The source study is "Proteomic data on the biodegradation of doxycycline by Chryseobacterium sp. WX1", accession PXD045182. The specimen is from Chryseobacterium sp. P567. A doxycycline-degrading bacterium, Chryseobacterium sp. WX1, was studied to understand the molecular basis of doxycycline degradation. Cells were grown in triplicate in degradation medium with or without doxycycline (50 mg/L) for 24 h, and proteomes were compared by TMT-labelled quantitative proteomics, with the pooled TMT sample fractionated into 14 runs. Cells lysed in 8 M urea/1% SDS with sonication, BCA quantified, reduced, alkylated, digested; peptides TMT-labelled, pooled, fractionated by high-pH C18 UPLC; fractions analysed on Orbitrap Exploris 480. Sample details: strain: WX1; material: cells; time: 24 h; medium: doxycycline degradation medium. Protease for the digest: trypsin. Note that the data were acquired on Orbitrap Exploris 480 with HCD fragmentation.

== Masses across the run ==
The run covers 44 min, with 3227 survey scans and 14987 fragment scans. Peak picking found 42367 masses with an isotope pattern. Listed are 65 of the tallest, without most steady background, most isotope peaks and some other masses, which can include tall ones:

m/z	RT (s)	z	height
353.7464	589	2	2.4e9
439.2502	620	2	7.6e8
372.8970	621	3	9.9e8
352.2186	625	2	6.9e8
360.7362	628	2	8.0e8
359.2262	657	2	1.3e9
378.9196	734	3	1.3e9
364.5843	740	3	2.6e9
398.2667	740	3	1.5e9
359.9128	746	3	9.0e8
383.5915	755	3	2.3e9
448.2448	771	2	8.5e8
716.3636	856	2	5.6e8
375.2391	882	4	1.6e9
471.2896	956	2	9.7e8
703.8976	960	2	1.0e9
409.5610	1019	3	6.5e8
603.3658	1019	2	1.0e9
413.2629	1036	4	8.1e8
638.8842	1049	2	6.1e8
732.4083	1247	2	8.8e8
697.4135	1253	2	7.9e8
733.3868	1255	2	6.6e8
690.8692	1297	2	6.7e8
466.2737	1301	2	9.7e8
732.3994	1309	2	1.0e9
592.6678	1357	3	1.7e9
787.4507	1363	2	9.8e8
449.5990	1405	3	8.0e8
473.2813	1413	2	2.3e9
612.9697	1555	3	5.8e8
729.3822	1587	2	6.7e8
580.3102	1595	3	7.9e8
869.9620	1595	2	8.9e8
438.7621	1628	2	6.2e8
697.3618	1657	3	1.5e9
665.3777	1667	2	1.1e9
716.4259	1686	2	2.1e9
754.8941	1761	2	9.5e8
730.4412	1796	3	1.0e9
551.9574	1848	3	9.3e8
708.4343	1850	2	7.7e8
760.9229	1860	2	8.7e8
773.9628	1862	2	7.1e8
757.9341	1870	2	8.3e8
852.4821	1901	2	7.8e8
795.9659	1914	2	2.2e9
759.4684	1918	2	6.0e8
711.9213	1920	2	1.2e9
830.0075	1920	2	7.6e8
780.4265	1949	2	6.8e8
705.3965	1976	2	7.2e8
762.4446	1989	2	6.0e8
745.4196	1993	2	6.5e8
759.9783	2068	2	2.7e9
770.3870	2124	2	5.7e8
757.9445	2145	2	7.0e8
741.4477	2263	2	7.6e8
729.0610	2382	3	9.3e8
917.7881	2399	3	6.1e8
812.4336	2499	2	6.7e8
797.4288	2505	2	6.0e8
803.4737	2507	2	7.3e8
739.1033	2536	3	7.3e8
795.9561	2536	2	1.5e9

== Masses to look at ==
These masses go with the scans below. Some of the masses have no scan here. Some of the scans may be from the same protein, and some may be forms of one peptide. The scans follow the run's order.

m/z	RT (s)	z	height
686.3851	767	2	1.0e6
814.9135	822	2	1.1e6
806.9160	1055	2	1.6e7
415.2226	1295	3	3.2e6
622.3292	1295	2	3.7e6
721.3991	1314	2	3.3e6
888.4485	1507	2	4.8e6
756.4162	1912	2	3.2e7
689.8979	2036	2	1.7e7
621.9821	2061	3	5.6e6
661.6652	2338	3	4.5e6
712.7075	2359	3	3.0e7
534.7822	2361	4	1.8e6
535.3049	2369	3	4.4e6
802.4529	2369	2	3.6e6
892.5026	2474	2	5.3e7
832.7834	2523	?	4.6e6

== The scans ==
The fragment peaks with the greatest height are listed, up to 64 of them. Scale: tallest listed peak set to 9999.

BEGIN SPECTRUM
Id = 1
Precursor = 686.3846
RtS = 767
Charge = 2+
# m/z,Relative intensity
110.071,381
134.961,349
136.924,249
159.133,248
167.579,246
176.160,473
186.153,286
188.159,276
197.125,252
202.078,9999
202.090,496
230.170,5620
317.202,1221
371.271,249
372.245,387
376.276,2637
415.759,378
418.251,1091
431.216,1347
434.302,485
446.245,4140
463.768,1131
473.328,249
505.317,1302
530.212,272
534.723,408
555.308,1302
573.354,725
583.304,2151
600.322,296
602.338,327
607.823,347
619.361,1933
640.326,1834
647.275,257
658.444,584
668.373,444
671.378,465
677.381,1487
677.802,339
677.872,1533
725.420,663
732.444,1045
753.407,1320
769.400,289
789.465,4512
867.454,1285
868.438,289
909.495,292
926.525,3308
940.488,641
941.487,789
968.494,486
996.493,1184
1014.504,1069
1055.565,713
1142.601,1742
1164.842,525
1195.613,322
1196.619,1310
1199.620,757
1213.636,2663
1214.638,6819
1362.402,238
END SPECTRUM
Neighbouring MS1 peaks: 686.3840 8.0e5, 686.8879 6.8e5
Interpretation: [+229.1629]-SEHGLNEK[+229.1629]
Confidence in the match: high
Not ruled out: none close
Protein: Lipid-A-disaccharide synthase (EU348_02065, A0A411DI20, Chryseobacterium indologenes)
Ions assigned:
| m/z | ion |
|---|---|
| 110.071 | imm H |
| 230.170 | intact tag |
| 317.202 | b1 |
| 376.276 | y1 |
| 418.251 | a2 |
| 446.245 | b2 |
| 463.768 | y6++ |
| 505.317 | y2 |
| 555.308 | a3 |
| 583.304 | b3 |
| 602.338 | y3-NH3 |
| 619.361 | y3 |
| 640.326 | b4 |
| 677.381 | prec-H2O++ |
| 677.872 | prec-NH3++ |
| 732.444 | y4 |
| 753.407 | b5 |
| 789.465 | y5 |
| 867.454 | b6 |
| 909.495 | y6-NH3 |
| 926.525 | y6 |
| 968.494 | a7 |
| 996.493 | b7 |
| 1055.565 | y7 |

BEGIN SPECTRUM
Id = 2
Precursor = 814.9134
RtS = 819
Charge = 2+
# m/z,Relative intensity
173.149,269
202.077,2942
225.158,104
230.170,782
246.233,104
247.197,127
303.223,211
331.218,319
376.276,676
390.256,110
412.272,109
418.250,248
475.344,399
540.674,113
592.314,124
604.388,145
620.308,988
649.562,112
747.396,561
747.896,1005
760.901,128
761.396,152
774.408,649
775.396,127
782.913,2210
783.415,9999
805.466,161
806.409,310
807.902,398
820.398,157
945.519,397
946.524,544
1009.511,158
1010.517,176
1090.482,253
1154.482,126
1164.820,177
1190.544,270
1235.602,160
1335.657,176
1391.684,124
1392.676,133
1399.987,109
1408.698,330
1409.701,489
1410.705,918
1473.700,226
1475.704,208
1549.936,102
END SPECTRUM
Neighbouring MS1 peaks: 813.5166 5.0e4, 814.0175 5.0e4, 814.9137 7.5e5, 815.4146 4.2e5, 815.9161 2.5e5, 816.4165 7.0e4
Interpretation: [+229.1629]-TSSDGM[+15.9949]NSEVK[+229.1629]
Confidence in the match: fairly high
Not ruled out: none close
Protein: Uncharacterized protein (EU348_09640, A0A411DM40, Chryseobacterium indologenes)
Ions assigned:
| m/z | ion |
|---|---|
| 230.170 | intact tag |
| 303.223 | a1 |
| 331.218 | b1 |
| 376.276 | y1 |
| 390.256 | a2 |
| 418.250 | b2 |
| 475.344 | y2 |
| 592.314 | a4 |
| 604.388 | y3 |
| 620.308 | b4 |
| 782.913 | prec-CH4SO++ |
| 805.466 | y5 |
| 945.519 | y7-CH4SO |
| 1009.511 | y7 |
| 1010.517 | y7 isotope |
| 1090.482 | b9-CH4SO |
| 1154.482 | b9 |

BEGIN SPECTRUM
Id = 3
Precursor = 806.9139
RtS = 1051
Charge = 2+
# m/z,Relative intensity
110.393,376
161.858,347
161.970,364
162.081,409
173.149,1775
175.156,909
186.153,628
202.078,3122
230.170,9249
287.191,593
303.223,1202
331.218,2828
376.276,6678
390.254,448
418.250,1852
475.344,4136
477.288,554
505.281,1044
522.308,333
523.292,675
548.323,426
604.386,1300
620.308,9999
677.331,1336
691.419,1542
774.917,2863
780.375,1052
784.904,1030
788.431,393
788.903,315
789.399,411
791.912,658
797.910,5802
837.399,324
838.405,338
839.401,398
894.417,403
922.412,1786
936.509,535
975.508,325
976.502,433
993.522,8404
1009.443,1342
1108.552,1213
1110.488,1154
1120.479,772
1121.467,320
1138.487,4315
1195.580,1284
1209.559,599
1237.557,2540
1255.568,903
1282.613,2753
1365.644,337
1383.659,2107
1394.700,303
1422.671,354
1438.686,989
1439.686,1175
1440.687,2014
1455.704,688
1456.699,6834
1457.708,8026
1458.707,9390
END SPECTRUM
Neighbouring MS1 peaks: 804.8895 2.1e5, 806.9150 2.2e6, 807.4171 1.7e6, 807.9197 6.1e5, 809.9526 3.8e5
Relative to scan 2, this peptide measures about 16.00 Da lighter. Shared peaks include scan 2's b1, b2, b4, y1, y2 and y3. Shifted by that mass: that scan's b9 to 1138.487, y7 to 993.522.
Interpretation: [+229.1629]-TSSDGMNSEVK[+229.1629]
Confidence in the match: high
Not ruled out: none close
Protein: Uncharacterized protein (EU348_09640, A0A411DM40, Chryseobacterium indologenes)
Ions assigned:
| m/z | ion |
|---|---|
| 230.170 | intact tag |
| 303.223 | a1 |
| 331.218 | b1 |
| 376.276 | y1 |
| 390.254 | a2 |
| 418.250 | b2 |
| 475.344 | y2 |
| 477.288 | a3 |
| 505.281 | b3 |
| 604.386 | y3 |
| 620.308 | b4 |
| 677.331 | b5 |
| 691.419 | y4 |
| 788.431 | y5-NH3 |
| 797.910 | prec-H2O++ |
| 894.417 | a7 |
| 922.412 | b7 |
| 936.509 | y6 |
| 975.508 | y7-H2O |
| 976.502 | y7-NH3 |
| 993.522 | y7 |
| 1009.443 | b8 |
| 1108.552 | y8 |
| 1110.488 | a9 |
| 1120.479 | b9-H2O |
| 1121.467 | b9-NH3 |
| 1138.487 | b9 |
| 1195.580 | y9 |
| 1209.559 | a10 |
| 1237.557 | b10 |
| 1282.613 | y10 |

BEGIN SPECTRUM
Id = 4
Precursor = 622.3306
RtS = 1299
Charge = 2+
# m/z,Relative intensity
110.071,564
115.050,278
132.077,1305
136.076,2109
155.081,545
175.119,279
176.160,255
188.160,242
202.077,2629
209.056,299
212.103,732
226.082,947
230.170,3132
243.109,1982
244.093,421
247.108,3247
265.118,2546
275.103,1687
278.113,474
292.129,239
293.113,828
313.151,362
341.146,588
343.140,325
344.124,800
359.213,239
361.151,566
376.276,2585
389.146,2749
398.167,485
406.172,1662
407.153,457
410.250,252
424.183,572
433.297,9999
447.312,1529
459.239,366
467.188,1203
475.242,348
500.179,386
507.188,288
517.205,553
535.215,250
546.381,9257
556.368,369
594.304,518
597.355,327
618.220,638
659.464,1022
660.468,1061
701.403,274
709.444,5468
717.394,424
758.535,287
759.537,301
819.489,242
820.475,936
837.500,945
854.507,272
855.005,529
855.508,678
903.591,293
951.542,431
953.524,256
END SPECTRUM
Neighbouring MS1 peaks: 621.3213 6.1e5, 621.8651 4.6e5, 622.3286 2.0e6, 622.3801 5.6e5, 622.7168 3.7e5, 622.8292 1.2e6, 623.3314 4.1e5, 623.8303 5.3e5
Interpretation: EYNQYLGK[+229.1629]
Confidence in the match: high
Not ruled out: none close
Protein: Gliding motility lipoprotein GldJ (gldJ, A0A411DIU1, Chryseobacterium indologenes)
Ions assigned:
| m/z | ion |
|---|---|
| 136.076 | imm Y |
| 230.170 | intact tag |
| 243.109 | internal NQ |
| 265.118 | a2 |
| 275.103 | b2-H2O |
| 278.113 | internal YN |
| 292.129 | internal QY |
| 293.113 | b2 |
| 376.276 | y1 |
| 389.146 | b3-H2O |
| 406.172 | internal YNQ |
| 407.153 | b3 |
| 433.297 | y2 |
| 517.205 | b4-H2O |
| 535.215 | b4 |
| 546.381 | y3 |
| 709.444 | y4 |
| 820.475 | y5-NH3 |
| 837.500 | y5 |
| 951.542 | y6 |

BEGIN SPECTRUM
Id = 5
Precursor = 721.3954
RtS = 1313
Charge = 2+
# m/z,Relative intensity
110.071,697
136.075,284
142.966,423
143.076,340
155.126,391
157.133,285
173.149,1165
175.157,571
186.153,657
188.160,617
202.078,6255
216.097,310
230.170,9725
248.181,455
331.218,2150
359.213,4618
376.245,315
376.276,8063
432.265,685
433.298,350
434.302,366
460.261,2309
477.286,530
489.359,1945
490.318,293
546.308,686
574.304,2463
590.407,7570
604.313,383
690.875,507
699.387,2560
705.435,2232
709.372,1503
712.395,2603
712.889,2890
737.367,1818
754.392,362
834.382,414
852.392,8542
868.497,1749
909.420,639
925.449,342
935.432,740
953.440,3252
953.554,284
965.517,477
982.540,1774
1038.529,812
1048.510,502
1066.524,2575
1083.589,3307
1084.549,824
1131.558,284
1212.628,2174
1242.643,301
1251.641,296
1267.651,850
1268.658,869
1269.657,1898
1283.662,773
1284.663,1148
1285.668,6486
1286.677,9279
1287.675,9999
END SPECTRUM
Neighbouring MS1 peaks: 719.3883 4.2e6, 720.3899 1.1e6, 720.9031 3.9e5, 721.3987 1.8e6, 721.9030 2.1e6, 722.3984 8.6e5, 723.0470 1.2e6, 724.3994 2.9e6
Interpretation: [+229.1629]-ETNYDTIK[+229.1629]
Confidence in the match: fairly high
Not ruled out: none close
Protein: Uncharacterized protein (EU348_09640, A0A411DM40, Chryseobacterium indologenes)
Ions assigned:
| m/z | ion |
|---|---|
| 136.075 | imm Y |
| 216.097 | internal TN |
| 230.170 | intact tag |
| 331.218 | a1 |
| 359.213 | b1 |
| 376.276 | y1 |
| 432.265 | a2 |
| 460.261 | b2 |
| 489.359 | y2 |
| 546.308 | a3 |
| 574.304 | b3 |
| 590.407 | y3 |
| 705.435 | y4 |
| 709.372 | a4 |
| 712.395 | prec-H2O++ |
| 712.889 | prec-NH3++ |
| 737.367 | b4 |
| 834.382 | b5-H2O |
| 852.392 | b5 |
| 868.497 | y5 |
| 925.449 | a6 |
| 935.432 | b6-H2O |
| 953.440 | b6 |
| 965.517 | y6-NH3 |
| 982.540 | y6 |
| 1038.529 | a7 |
| 1048.510 | b7-H2O |
| 1066.524 | b7 |
| 1083.589 | y7 |

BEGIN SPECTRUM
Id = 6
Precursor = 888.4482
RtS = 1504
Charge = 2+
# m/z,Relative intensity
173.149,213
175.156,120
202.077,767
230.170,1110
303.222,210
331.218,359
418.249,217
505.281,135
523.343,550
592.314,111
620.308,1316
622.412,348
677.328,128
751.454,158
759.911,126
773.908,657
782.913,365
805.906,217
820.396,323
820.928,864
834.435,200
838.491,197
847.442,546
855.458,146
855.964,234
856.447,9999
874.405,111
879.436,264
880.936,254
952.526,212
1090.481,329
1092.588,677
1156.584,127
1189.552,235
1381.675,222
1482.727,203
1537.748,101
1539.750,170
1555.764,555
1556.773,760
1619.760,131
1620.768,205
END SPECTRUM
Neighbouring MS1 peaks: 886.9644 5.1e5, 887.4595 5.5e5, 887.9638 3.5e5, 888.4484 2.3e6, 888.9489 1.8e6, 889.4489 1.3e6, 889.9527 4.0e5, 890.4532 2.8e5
Compared with scan 2, this peptide measures about 147.07 Da heavier. The peaks in common include that scan's b1, b2 and b4. Moved by the same mass: that scan's y1 to 523.343 (y2 here), y2 to 622.412 (y3 here), y3 to 751.454 (y4 here), y5 to 952.526 (y6 here), y7 to 1156.584 (y8 here).
Interpretation: [+229.1629]-TSSDGM[+15.9949]NSEVK[+229.1629]F
Confidence in the match: high
Not ruled out: none close
Protein: Uncharacterized protein (EU348_09640, A0A411DM40, Chryseobacterium indologenes)
Ions assigned:
| m/z | ion |
|---|---|
| 230.170 | intact tag |
| 303.222 | a1 |
| 331.218 | b1 |
| 418.249 | b2 |
| 505.281 | b3 |
| 523.343 | y2 |
| 592.314 | a4 |
| 620.308 | b4 |
| 622.412 | y3 |
| 677.328 | b5 |
| 751.454 | y4 |
| 805.906 | b11++ |
| 838.491 | y5 |
| 856.447 | prec-CH4SO++ |
| 874.405 | b7-CH4SO |
| 879.436 | prec-H2O++ |
| 952.526 | y6 |
| 1090.481 | b9-CH4SO |
| 1092.588 | y8-CH4SO |
| 1156.584 | y8 |
| 1189.552 | b10-CH4SO |
| 1381.675 | y11-CH4SO |

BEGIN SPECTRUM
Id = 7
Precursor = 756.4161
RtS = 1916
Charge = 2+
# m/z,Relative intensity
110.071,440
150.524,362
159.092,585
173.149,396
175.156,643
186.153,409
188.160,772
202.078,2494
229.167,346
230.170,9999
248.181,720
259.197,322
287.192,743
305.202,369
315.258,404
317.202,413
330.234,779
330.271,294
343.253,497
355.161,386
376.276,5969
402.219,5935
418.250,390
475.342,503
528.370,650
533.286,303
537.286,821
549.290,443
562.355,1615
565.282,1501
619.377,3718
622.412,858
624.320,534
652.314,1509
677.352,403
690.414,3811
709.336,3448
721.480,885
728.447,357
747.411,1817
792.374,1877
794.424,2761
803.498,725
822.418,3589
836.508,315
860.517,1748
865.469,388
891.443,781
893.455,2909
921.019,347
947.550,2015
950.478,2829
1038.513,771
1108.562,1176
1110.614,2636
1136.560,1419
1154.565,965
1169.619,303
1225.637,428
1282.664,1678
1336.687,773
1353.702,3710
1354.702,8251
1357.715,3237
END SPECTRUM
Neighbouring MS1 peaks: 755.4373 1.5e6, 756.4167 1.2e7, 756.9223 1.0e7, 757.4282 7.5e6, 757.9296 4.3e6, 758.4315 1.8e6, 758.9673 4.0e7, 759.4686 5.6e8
Interpretation: [+229.1629]-GDYSGIAGWK[+229.1629]
Confidence in the match: high
Not ruled out: none close
Protein: Gliding motility lipoprotein GldJ (gldJ, A0A411DIU1, Chryseobacterium indologenes)
Ions assigned:
| m/z | ion |
|---|---|
| 159.092 | imm W |
| 230.170 | intact tag |
| 259.197 | a1 |
| 287.192 | b1 |
| 376.276 | y1 |
| 402.219 | b2 |
| 537.286 | a3 |
| 562.355 | y2 |
| 565.282 | b3 |
| 619.377 | y3 |
| 624.320 | a4 |
| 652.314 | b4 |
| 690.414 | y4 |
| 709.336 | b5 |
| 747.411 | prec-H2O++ |
| 794.424 | a6 |
| 803.498 | y5 |
| 822.418 | b6 |
| 860.517 | y6 |
| 893.455 | b7 |
| 947.550 | y7 |
| 950.478 | b8 |
| 1108.562 | a9 |
| 1110.614 | y8 |
| 1136.560 | b9 |
| 1225.637 | y9 |
Probably mixed in: [+229.1629]-STMQDVFVK[+229.1629], charge 2, m/z 756.93; its peaks: b2 418.250, y2 475.342, b3 549.290, y3 622.412, b4 677.352, y4 721.480, b5 792.374, y5 836.508, b6 891.443, b7 1038.513

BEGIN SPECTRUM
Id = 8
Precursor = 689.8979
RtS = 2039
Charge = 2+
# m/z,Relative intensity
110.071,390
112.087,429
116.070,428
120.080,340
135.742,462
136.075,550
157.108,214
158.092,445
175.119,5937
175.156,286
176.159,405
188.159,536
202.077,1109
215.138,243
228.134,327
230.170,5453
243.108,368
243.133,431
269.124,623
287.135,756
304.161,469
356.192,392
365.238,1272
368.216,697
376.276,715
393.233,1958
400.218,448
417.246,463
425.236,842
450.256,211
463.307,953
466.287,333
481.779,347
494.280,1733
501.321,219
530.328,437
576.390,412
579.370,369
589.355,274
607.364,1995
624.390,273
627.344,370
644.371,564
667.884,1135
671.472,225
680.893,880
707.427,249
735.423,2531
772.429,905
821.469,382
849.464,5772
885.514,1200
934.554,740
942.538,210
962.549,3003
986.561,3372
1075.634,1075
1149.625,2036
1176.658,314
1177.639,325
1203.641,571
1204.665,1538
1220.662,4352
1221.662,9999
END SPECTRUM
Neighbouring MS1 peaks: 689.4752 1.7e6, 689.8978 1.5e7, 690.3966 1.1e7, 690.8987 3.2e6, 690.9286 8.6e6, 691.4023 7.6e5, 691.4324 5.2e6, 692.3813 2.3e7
Interpretation: [+229.1629]-YTLQNIIER
Confidence in the match: high
Not ruled out: none close
Protein: NADAR family protein (EU348_19255, A0A411DS55, Chryseobacterium indologenes)
Ions assigned:
| m/z | ion |
|---|---|
| 112.087 | imm R-NH3 |
| 136.075 | imm Y |
| 157.108 | y1-H2O |
| 158.092 | y1-NH3 |
| 175.119 | y1 |
| 215.138 | internal TL |
| 228.134 | internal NI |
| 230.170 | intact tag |
| 243.108 | internal QN |
| 243.133 | internal IE |
| 287.135 | y2-NH3 |
| 304.161 | y2 |
| 356.192 | internal LQN |
| 365.238 | a1 |
| 393.233 | b1 |
| 400.218 | y3-NH3 |
| 417.246 | y3 |
| 466.287 | a2 |
| 494.280 | b2 |
| 530.328 | y4 |
| 579.370 | a3 |
| 589.355 | b3-H2O |
| 607.364 | b3 |
| 627.344 | y5-NH3 |
| 644.371 | y5 |
| 680.893 | prec-H2O++ |
| 707.427 | a4 |
| 735.423 | b4 |
| 772.429 | y6 |
| 821.469 | a5 |
| 849.464 | b5 |
| 885.514 | y7 |
| 934.554 | a6 |
| 962.549 | b6 |
| 986.561 | y8 |
| 1075.634 | b7 |
| 1204.665 | b8 |

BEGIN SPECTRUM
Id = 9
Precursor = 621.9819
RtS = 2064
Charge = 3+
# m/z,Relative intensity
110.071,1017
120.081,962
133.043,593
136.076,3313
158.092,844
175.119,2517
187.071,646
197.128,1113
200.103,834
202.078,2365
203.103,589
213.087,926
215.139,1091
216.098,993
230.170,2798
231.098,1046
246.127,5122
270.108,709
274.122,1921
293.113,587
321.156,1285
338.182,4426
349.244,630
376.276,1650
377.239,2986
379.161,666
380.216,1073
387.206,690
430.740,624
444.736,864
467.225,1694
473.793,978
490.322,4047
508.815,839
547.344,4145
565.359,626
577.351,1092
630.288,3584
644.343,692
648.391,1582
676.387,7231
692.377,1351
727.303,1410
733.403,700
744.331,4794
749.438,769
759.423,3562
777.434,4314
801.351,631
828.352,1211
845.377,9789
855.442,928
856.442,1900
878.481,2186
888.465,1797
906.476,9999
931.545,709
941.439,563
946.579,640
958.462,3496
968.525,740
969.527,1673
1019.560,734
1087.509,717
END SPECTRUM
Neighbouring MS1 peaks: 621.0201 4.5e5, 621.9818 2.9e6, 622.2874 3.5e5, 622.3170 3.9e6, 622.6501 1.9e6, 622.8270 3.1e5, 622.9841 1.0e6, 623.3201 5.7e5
Interpretation: [+229.1629]-FIGETEITNYEYR
Confidence in the match: high
Not ruled out: none close
Protein: Gliding motility lipoprotein GldJ (gldJ, A0A411DIU1, Chryseobacterium indologenes)
Ions assigned:
| m/z | ion |
|---|---|
| 120.081 | imm F |
| 136.076 | imm Y |
| 158.092 | y1-NH3 |
| 175.119 | y1 |
| 187.071 | internal GE |
| 197.128 | internal IT-H2O |
| 203.103 | internal ET-CO |
| 213.087 | internal ET-H2O |
| 215.139 | internal IT |
| 216.098 | internal TN |
| 230.170 | intact tag |
| 231.098 | internal ET |
| 293.113 | internal YE |
| 321.156 | y2-NH3 |
| 338.182 | y2 |
| 349.244 | a1 |
| 377.239 | b1 |
| 379.161 | internal TNY |
| 467.225 | y3 |
| 490.322 | b2 |
| 547.344 | b3 |
| 630.288 | y4 |
| 648.391 | a4 |
| 676.387 | b4 |
| 727.303 | y5-NH3 |
| 744.331 | y5 |
| 749.438 | a5 |
| 759.423 | b5-H2O |
| 777.434 | b5 |
| 828.352 | y6-NH3 |
| 845.377 | y6 |
| 878.481 | a6 |
| 888.465 | b6-H2O |
| 906.476 | b6 |
| 941.439 | y7-NH3 |
| 958.462 | y7 |
| 1019.560 | b7 |
| 1087.509 | y8 |

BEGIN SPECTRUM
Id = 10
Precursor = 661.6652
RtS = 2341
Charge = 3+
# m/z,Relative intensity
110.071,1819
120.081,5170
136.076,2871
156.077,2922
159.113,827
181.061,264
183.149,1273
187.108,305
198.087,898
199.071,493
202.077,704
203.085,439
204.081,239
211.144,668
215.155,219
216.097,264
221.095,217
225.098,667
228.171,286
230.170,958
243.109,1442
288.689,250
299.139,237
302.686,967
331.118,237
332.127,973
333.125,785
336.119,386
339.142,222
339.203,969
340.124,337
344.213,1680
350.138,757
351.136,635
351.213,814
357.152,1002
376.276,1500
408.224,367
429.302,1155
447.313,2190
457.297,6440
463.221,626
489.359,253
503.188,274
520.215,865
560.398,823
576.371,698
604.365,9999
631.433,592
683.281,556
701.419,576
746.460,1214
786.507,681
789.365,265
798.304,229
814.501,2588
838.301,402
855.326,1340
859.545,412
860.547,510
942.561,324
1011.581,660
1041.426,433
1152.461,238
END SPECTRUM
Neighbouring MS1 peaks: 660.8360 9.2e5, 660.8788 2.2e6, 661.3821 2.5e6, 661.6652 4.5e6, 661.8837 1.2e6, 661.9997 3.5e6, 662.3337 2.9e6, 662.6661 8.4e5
Interpretation: [+229.1629]-NIFPLQSVGDYYNSH
Confidence in the match: high
Not ruled out: none close
Protein: DUF255 domain-containing protein (EU348_03420, A0A411DIR9, Chryseobacterium indologenes)
Ions assigned:
| m/z | ion |
|---|---|
| 110.071 | imm H |
| 120.081 | imm F |
| 136.076 | imm Y |
| 156.077 | y1 |
| 159.113 | internal SV-CO |
| 183.149 | internal PL-CO |
| 187.108 | internal SV |
| 198.087 | internal QS-H2O |
| 211.144 | internal PL |
| 216.097 | internal QS |
| 225.098 | y2-H2O |
| 230.170 | intact tag |
| 243.109 | y2 |
| 336.119 | internal GDY |
| 339.142 | y3-H2O |
| 339.203 | internal PLQ |
| 340.124 | y3-NH3 |
| 344.213 | b1 |
| 357.152 | y3 |
| 429.302 | a2 |
| 457.297 | b2 |
| 503.188 | y4-NH3 |
| 520.215 | y4 |
| 576.371 | a3 |
| 604.365 | b3 |
| 683.281 | y5 |
| 701.419 | b4 |
| 786.507 | a5 |
| 798.304 | y6 |
| 814.501 | b5 |
| 838.301 | y7-NH3 |
| 855.326 | y7 |
| 942.561 | b6 |
| 1011.581 | b7-H2O |
| 1041.426 | y9 |
| 1152.461 | y10-NH3 |

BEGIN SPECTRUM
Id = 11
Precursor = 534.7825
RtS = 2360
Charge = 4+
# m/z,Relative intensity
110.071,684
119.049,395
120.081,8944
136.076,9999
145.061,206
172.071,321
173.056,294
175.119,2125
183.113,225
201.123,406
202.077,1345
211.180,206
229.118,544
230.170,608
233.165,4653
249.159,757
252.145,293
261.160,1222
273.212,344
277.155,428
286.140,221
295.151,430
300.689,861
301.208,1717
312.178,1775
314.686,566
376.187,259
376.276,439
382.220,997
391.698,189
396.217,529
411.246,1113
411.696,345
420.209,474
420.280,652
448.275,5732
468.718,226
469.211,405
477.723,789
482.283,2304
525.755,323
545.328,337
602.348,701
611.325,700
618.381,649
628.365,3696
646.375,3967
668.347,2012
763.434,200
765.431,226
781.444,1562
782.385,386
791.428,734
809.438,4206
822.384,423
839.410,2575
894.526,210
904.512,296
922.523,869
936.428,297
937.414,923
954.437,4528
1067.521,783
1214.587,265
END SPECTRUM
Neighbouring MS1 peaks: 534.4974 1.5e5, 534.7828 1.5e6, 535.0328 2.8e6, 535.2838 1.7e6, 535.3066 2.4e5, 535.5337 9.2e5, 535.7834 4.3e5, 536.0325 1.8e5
Interpretation: [+229.1629]-AFPTYLFIDGNGEAVHR
Confidence in the match: high
Not ruled out: none close
Protein: DUF255 domain-containing protein (EU348_03420, A0A411DIR9, Chryseobacterium indologenes)
Ions assigned:
| m/z | ion |
|---|---|
| 110.071 | imm H |
| 120.081 | imm F |
| 136.076 | imm Y |
| 145.061 | internal DG-CO |
| 172.071 | internal GN |
| 173.056 | internal DG |
| 175.119 | y1 |
| 201.123 | internal ID-CO |
| 229.118 | internal ID |
| 230.170 | intact tag |
| 233.165 | internal LF-CO |
| 249.159 | internal YL-CO |
| 261.160 | internal LF |
| 273.212 | a1 |
| 277.155 | internal YL |
| 286.140 | internal IDG |
| 295.151 | y2-NH3 |
| 301.208 | b1 |
| 312.178 | y2 |
| 376.187 | internal FID |
| 391.698 | y7++ |
| 411.246 | y3 |
| 411.696 | y8-NH3++ |
| 420.209 | y8++ |
| 420.280 | a2 |
| 448.275 | b2 |
| 468.718 | y9-H2O++ |
| 469.211 | y9-NH3++ |
| 477.723 | y9++ |
| 482.283 | y4 |
| 525.755 | y10-NH3++ |
| 545.328 | b3 |
| 611.325 | y5 |
| 618.381 | a4 |
| 628.365 | b4-H2O |
| 646.375 | b4 |
| 668.347 | y6 |
| 781.444 | a5 |
| 782.385 | y7 |
| 791.428 | b5-H2O |
| 809.438 | b5 |
| 822.384 | y8-NH3 |
| 839.410 | y8 |
| 894.526 | a6 |
| 904.512 | b6-H2O |
| 922.523 | b6 |
| 936.428 | y9-H2O |
| 937.414 | y9-NH3 |
| 954.437 | y9 |
| 1067.521 | y10 |
| 1214.587 | y11 |

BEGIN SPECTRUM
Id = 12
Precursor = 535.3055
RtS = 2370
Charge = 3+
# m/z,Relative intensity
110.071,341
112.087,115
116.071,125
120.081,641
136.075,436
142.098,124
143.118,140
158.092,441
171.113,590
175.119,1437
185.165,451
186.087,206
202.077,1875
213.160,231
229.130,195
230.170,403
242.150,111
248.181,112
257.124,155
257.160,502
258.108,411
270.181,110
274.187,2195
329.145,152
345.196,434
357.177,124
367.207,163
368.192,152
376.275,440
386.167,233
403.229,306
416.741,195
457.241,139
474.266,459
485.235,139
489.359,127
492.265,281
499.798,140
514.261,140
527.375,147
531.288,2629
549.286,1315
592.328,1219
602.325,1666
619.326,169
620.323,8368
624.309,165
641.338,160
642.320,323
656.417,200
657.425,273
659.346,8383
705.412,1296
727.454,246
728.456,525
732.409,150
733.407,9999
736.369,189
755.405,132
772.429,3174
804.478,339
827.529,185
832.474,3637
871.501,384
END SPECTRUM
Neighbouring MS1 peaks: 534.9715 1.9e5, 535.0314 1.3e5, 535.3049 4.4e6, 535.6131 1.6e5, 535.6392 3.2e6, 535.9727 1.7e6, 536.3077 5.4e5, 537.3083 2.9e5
Interpretation: [+229.1629]-DFGALVLGAGAEVR
Confidence in the match: high
Not ruled out: none close
Protein: TonB-dependent receptor (EG352_10160, A0AAD0YWA3, Chryseobacterium indologenes)
Ions assigned:
| m/z | ion |
|---|---|
| 112.087 | imm R-NH3 |
| 120.081 | imm F |
| 143.118 | internal LG-CO |
| 158.092 | y1-NH3 |
| 171.113 | internal LG |
| 175.119 | y1 |
| 185.165 | internal LV-CO |
| 186.087 | internal GAG |
| 213.160 | internal LV |
| 230.170 | intact tag |
| 242.150 | internal GAL |
| 257.124 | internal GAGA |
| 257.160 | y2-NH3 |
| 258.108 | internal GAE |
| 270.181 | internal VLG |
| 274.187 | y2 |
| 329.145 | internal AGAE |
| 345.196 | b1 |
| 357.177 | internal GAEV |
| 403.229 | y3 |
| 457.241 | y4-NH3 |
| 474.266 | y4 |
| 492.265 | b2 |
| 514.261 | y5-NH3 |
| 531.288 | y5 |
| 549.286 | b3 |
| 592.328 | a4 |
| 602.325 | y6 |
| 620.323 | b4 |
| 641.338 | y7-H2O |
| 642.320 | y7-NH3 |
| 659.346 | y7 |
| 705.412 | a5 |
| 733.407 | b5 |
| 755.405 | y8-NH3 |
| 772.429 | y8 |
| 804.478 | a6 |
| 832.474 | b6 |
| 871.501 | y9 |

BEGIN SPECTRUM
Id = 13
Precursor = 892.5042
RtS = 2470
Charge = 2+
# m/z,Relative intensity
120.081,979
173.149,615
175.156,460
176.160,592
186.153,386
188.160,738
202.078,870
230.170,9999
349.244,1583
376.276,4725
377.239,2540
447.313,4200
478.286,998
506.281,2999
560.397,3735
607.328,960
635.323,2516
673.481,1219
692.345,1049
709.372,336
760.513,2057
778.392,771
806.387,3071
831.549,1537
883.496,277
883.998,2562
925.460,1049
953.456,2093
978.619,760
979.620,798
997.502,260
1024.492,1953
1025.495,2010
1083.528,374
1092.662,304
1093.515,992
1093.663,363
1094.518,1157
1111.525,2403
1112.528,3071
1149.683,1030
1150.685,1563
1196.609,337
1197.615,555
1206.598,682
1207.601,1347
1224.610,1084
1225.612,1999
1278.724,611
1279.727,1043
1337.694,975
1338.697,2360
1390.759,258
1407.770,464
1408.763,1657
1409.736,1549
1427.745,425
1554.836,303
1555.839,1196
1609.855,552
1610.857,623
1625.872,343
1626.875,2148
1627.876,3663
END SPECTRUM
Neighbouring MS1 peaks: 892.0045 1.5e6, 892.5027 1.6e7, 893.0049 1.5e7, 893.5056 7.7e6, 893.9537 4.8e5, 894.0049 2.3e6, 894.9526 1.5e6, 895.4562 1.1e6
Interpretation: [+229.1629]-FEEGNFASILAK[+229.1629]
Confidence in the match: high
Not ruled out: none close
Protein: DUF255 domain-containing protein (EU348_03420, A0A411DIR9, Chryseobacterium indologenes)
Ions assigned:
| m/z | ion |
|---|---|
| 120.081 | imm F |
| 230.170 | intact tag |
| 349.244 | a1 |
| 376.276 | y1 |
| 377.239 | b1 |
| 447.313 | y2 |
| 478.286 | a2 |
| 506.281 | b2 |
| 560.397 | y3 |
| 607.328 | a3 |
| 635.323 | b3 |
| 673.481 | y4 |
| 692.345 | b4 |
| 760.513 | y5 |
| 778.392 | a5 |
| 806.387 | b5 |
| 831.549 | y6 |
| 883.496 | prec-H2O++ |
| 883.998 | prec-NH3++ |
| 925.460 | a6 |
| 953.456 | b6 |
| 978.619 | y7 |
| 979.620 | y7 isotope |
| 1024.492 | b7 |
| 1025.495 | b7 isotope |
| 1083.528 | a8 |
| 1092.662 | y8 |
| 1093.515 | b8-H2O |
| 1093.663 | y8 isotope |
| 1094.518 | b8-H2O isotope |
| 1111.525 | b8 |
| 1112.528 | b8 isotope |
| 1149.683 | y9 |
| 1196.609 | a9 |
| 1206.598 | b9-H2O |
| 1224.610 | b9 |
| 1278.724 | y10 |
| 1337.694 | b10 |
| 1407.770 | y11 |

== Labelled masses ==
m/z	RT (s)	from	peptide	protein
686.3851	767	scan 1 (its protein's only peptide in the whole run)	[+229.1629]-SEHGLNEK[+229.1629]	Lipid-A-disaccharide synthase (A0A411DI20) (rests on one peptide)
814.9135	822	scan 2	[+229.1629]-TSSDGM[+15.9949]NSEVK[+229.1629]	Uncharacterized protein (A0A411DM40)
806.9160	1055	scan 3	[+229.1629]-TSSDGMNSEVK[+229.1629]	Uncharacterized protein (A0A411DM40)
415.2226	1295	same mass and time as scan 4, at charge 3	EYNQYLGK[+229.1629]	gldJ
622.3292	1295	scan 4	EYNQYLGK[+229.1629]	gldJ
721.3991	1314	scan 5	[+229.1629]-ETNYDTIK[+229.1629]	Uncharacterized protein (A0A411DM40)
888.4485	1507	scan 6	[+229.1629]-TSSDGM[+15.9949]NSEVK[+229.1629]F	Uncharacterized protein (A0A411DM40)
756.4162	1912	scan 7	[+229.1629]-GDYSGIAGWK[+229.1629]	gldJ
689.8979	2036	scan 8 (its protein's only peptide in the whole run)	[+229.1629]-YTLQNIIER	NADAR family protein (A0A411DS55) (rests on one peptide)
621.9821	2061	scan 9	[+229.1629]-FIGETEITNYEYR	gldJ
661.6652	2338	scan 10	[+229.1629]-NIFPLQSVGDYYNSH	DUF255 domain-containing protein (A0A411DIR9)
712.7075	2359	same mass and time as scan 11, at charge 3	[+229.1629]-AFPTYLFIDGNGEAVHR	DUF255 domain-containing protein (A0A411DIR9)
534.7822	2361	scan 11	[+229.1629]-AFPTYLFIDGNGEAVHR	DUF255 domain-containing protein (A0A411DIR9)
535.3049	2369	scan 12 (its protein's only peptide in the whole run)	[+229.1629]-DFGALVLGAGAEVR	TonB-dependent receptor (A0AAD0YWA3) (rests on one peptide)
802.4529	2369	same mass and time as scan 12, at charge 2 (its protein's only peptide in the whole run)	[+229.1629]-DFGALVLGAGAEVR	TonB-dependent receptor (A0AAD0YWA3) (rests on one peptide)
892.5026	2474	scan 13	[+229.1629]-FEEGNFASILAK[+229.1629]	DUF255 domain-containing protein (A0A411DIR9)
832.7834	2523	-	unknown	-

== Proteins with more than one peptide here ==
- Scans 2, 3, 5 and 6: 3 peptides of Uncharacterized protein (EU348_09640, A0A411DM40, Chryseobacterium indologenes). These scans cover residues 82-89 and 110-121 of its 121 residues.
- Scans 4, 7 and 9: 3 peptides of Gliding motility lipoprotein GldJ (gldJ, A0A411DIU1, Chryseobacterium indologenes). These scans cover residues 98-110, 281-288 and 315-324 of its 533 residues.
- Scans 10, 11 and 13: 3 peptides of DUF255 domain-containing protein (EU348_03420, A0A411DIR9, Chryseobacterium indologenes). These scans cover residues 23-34, 60-74 and 98-114 of its 386 residues.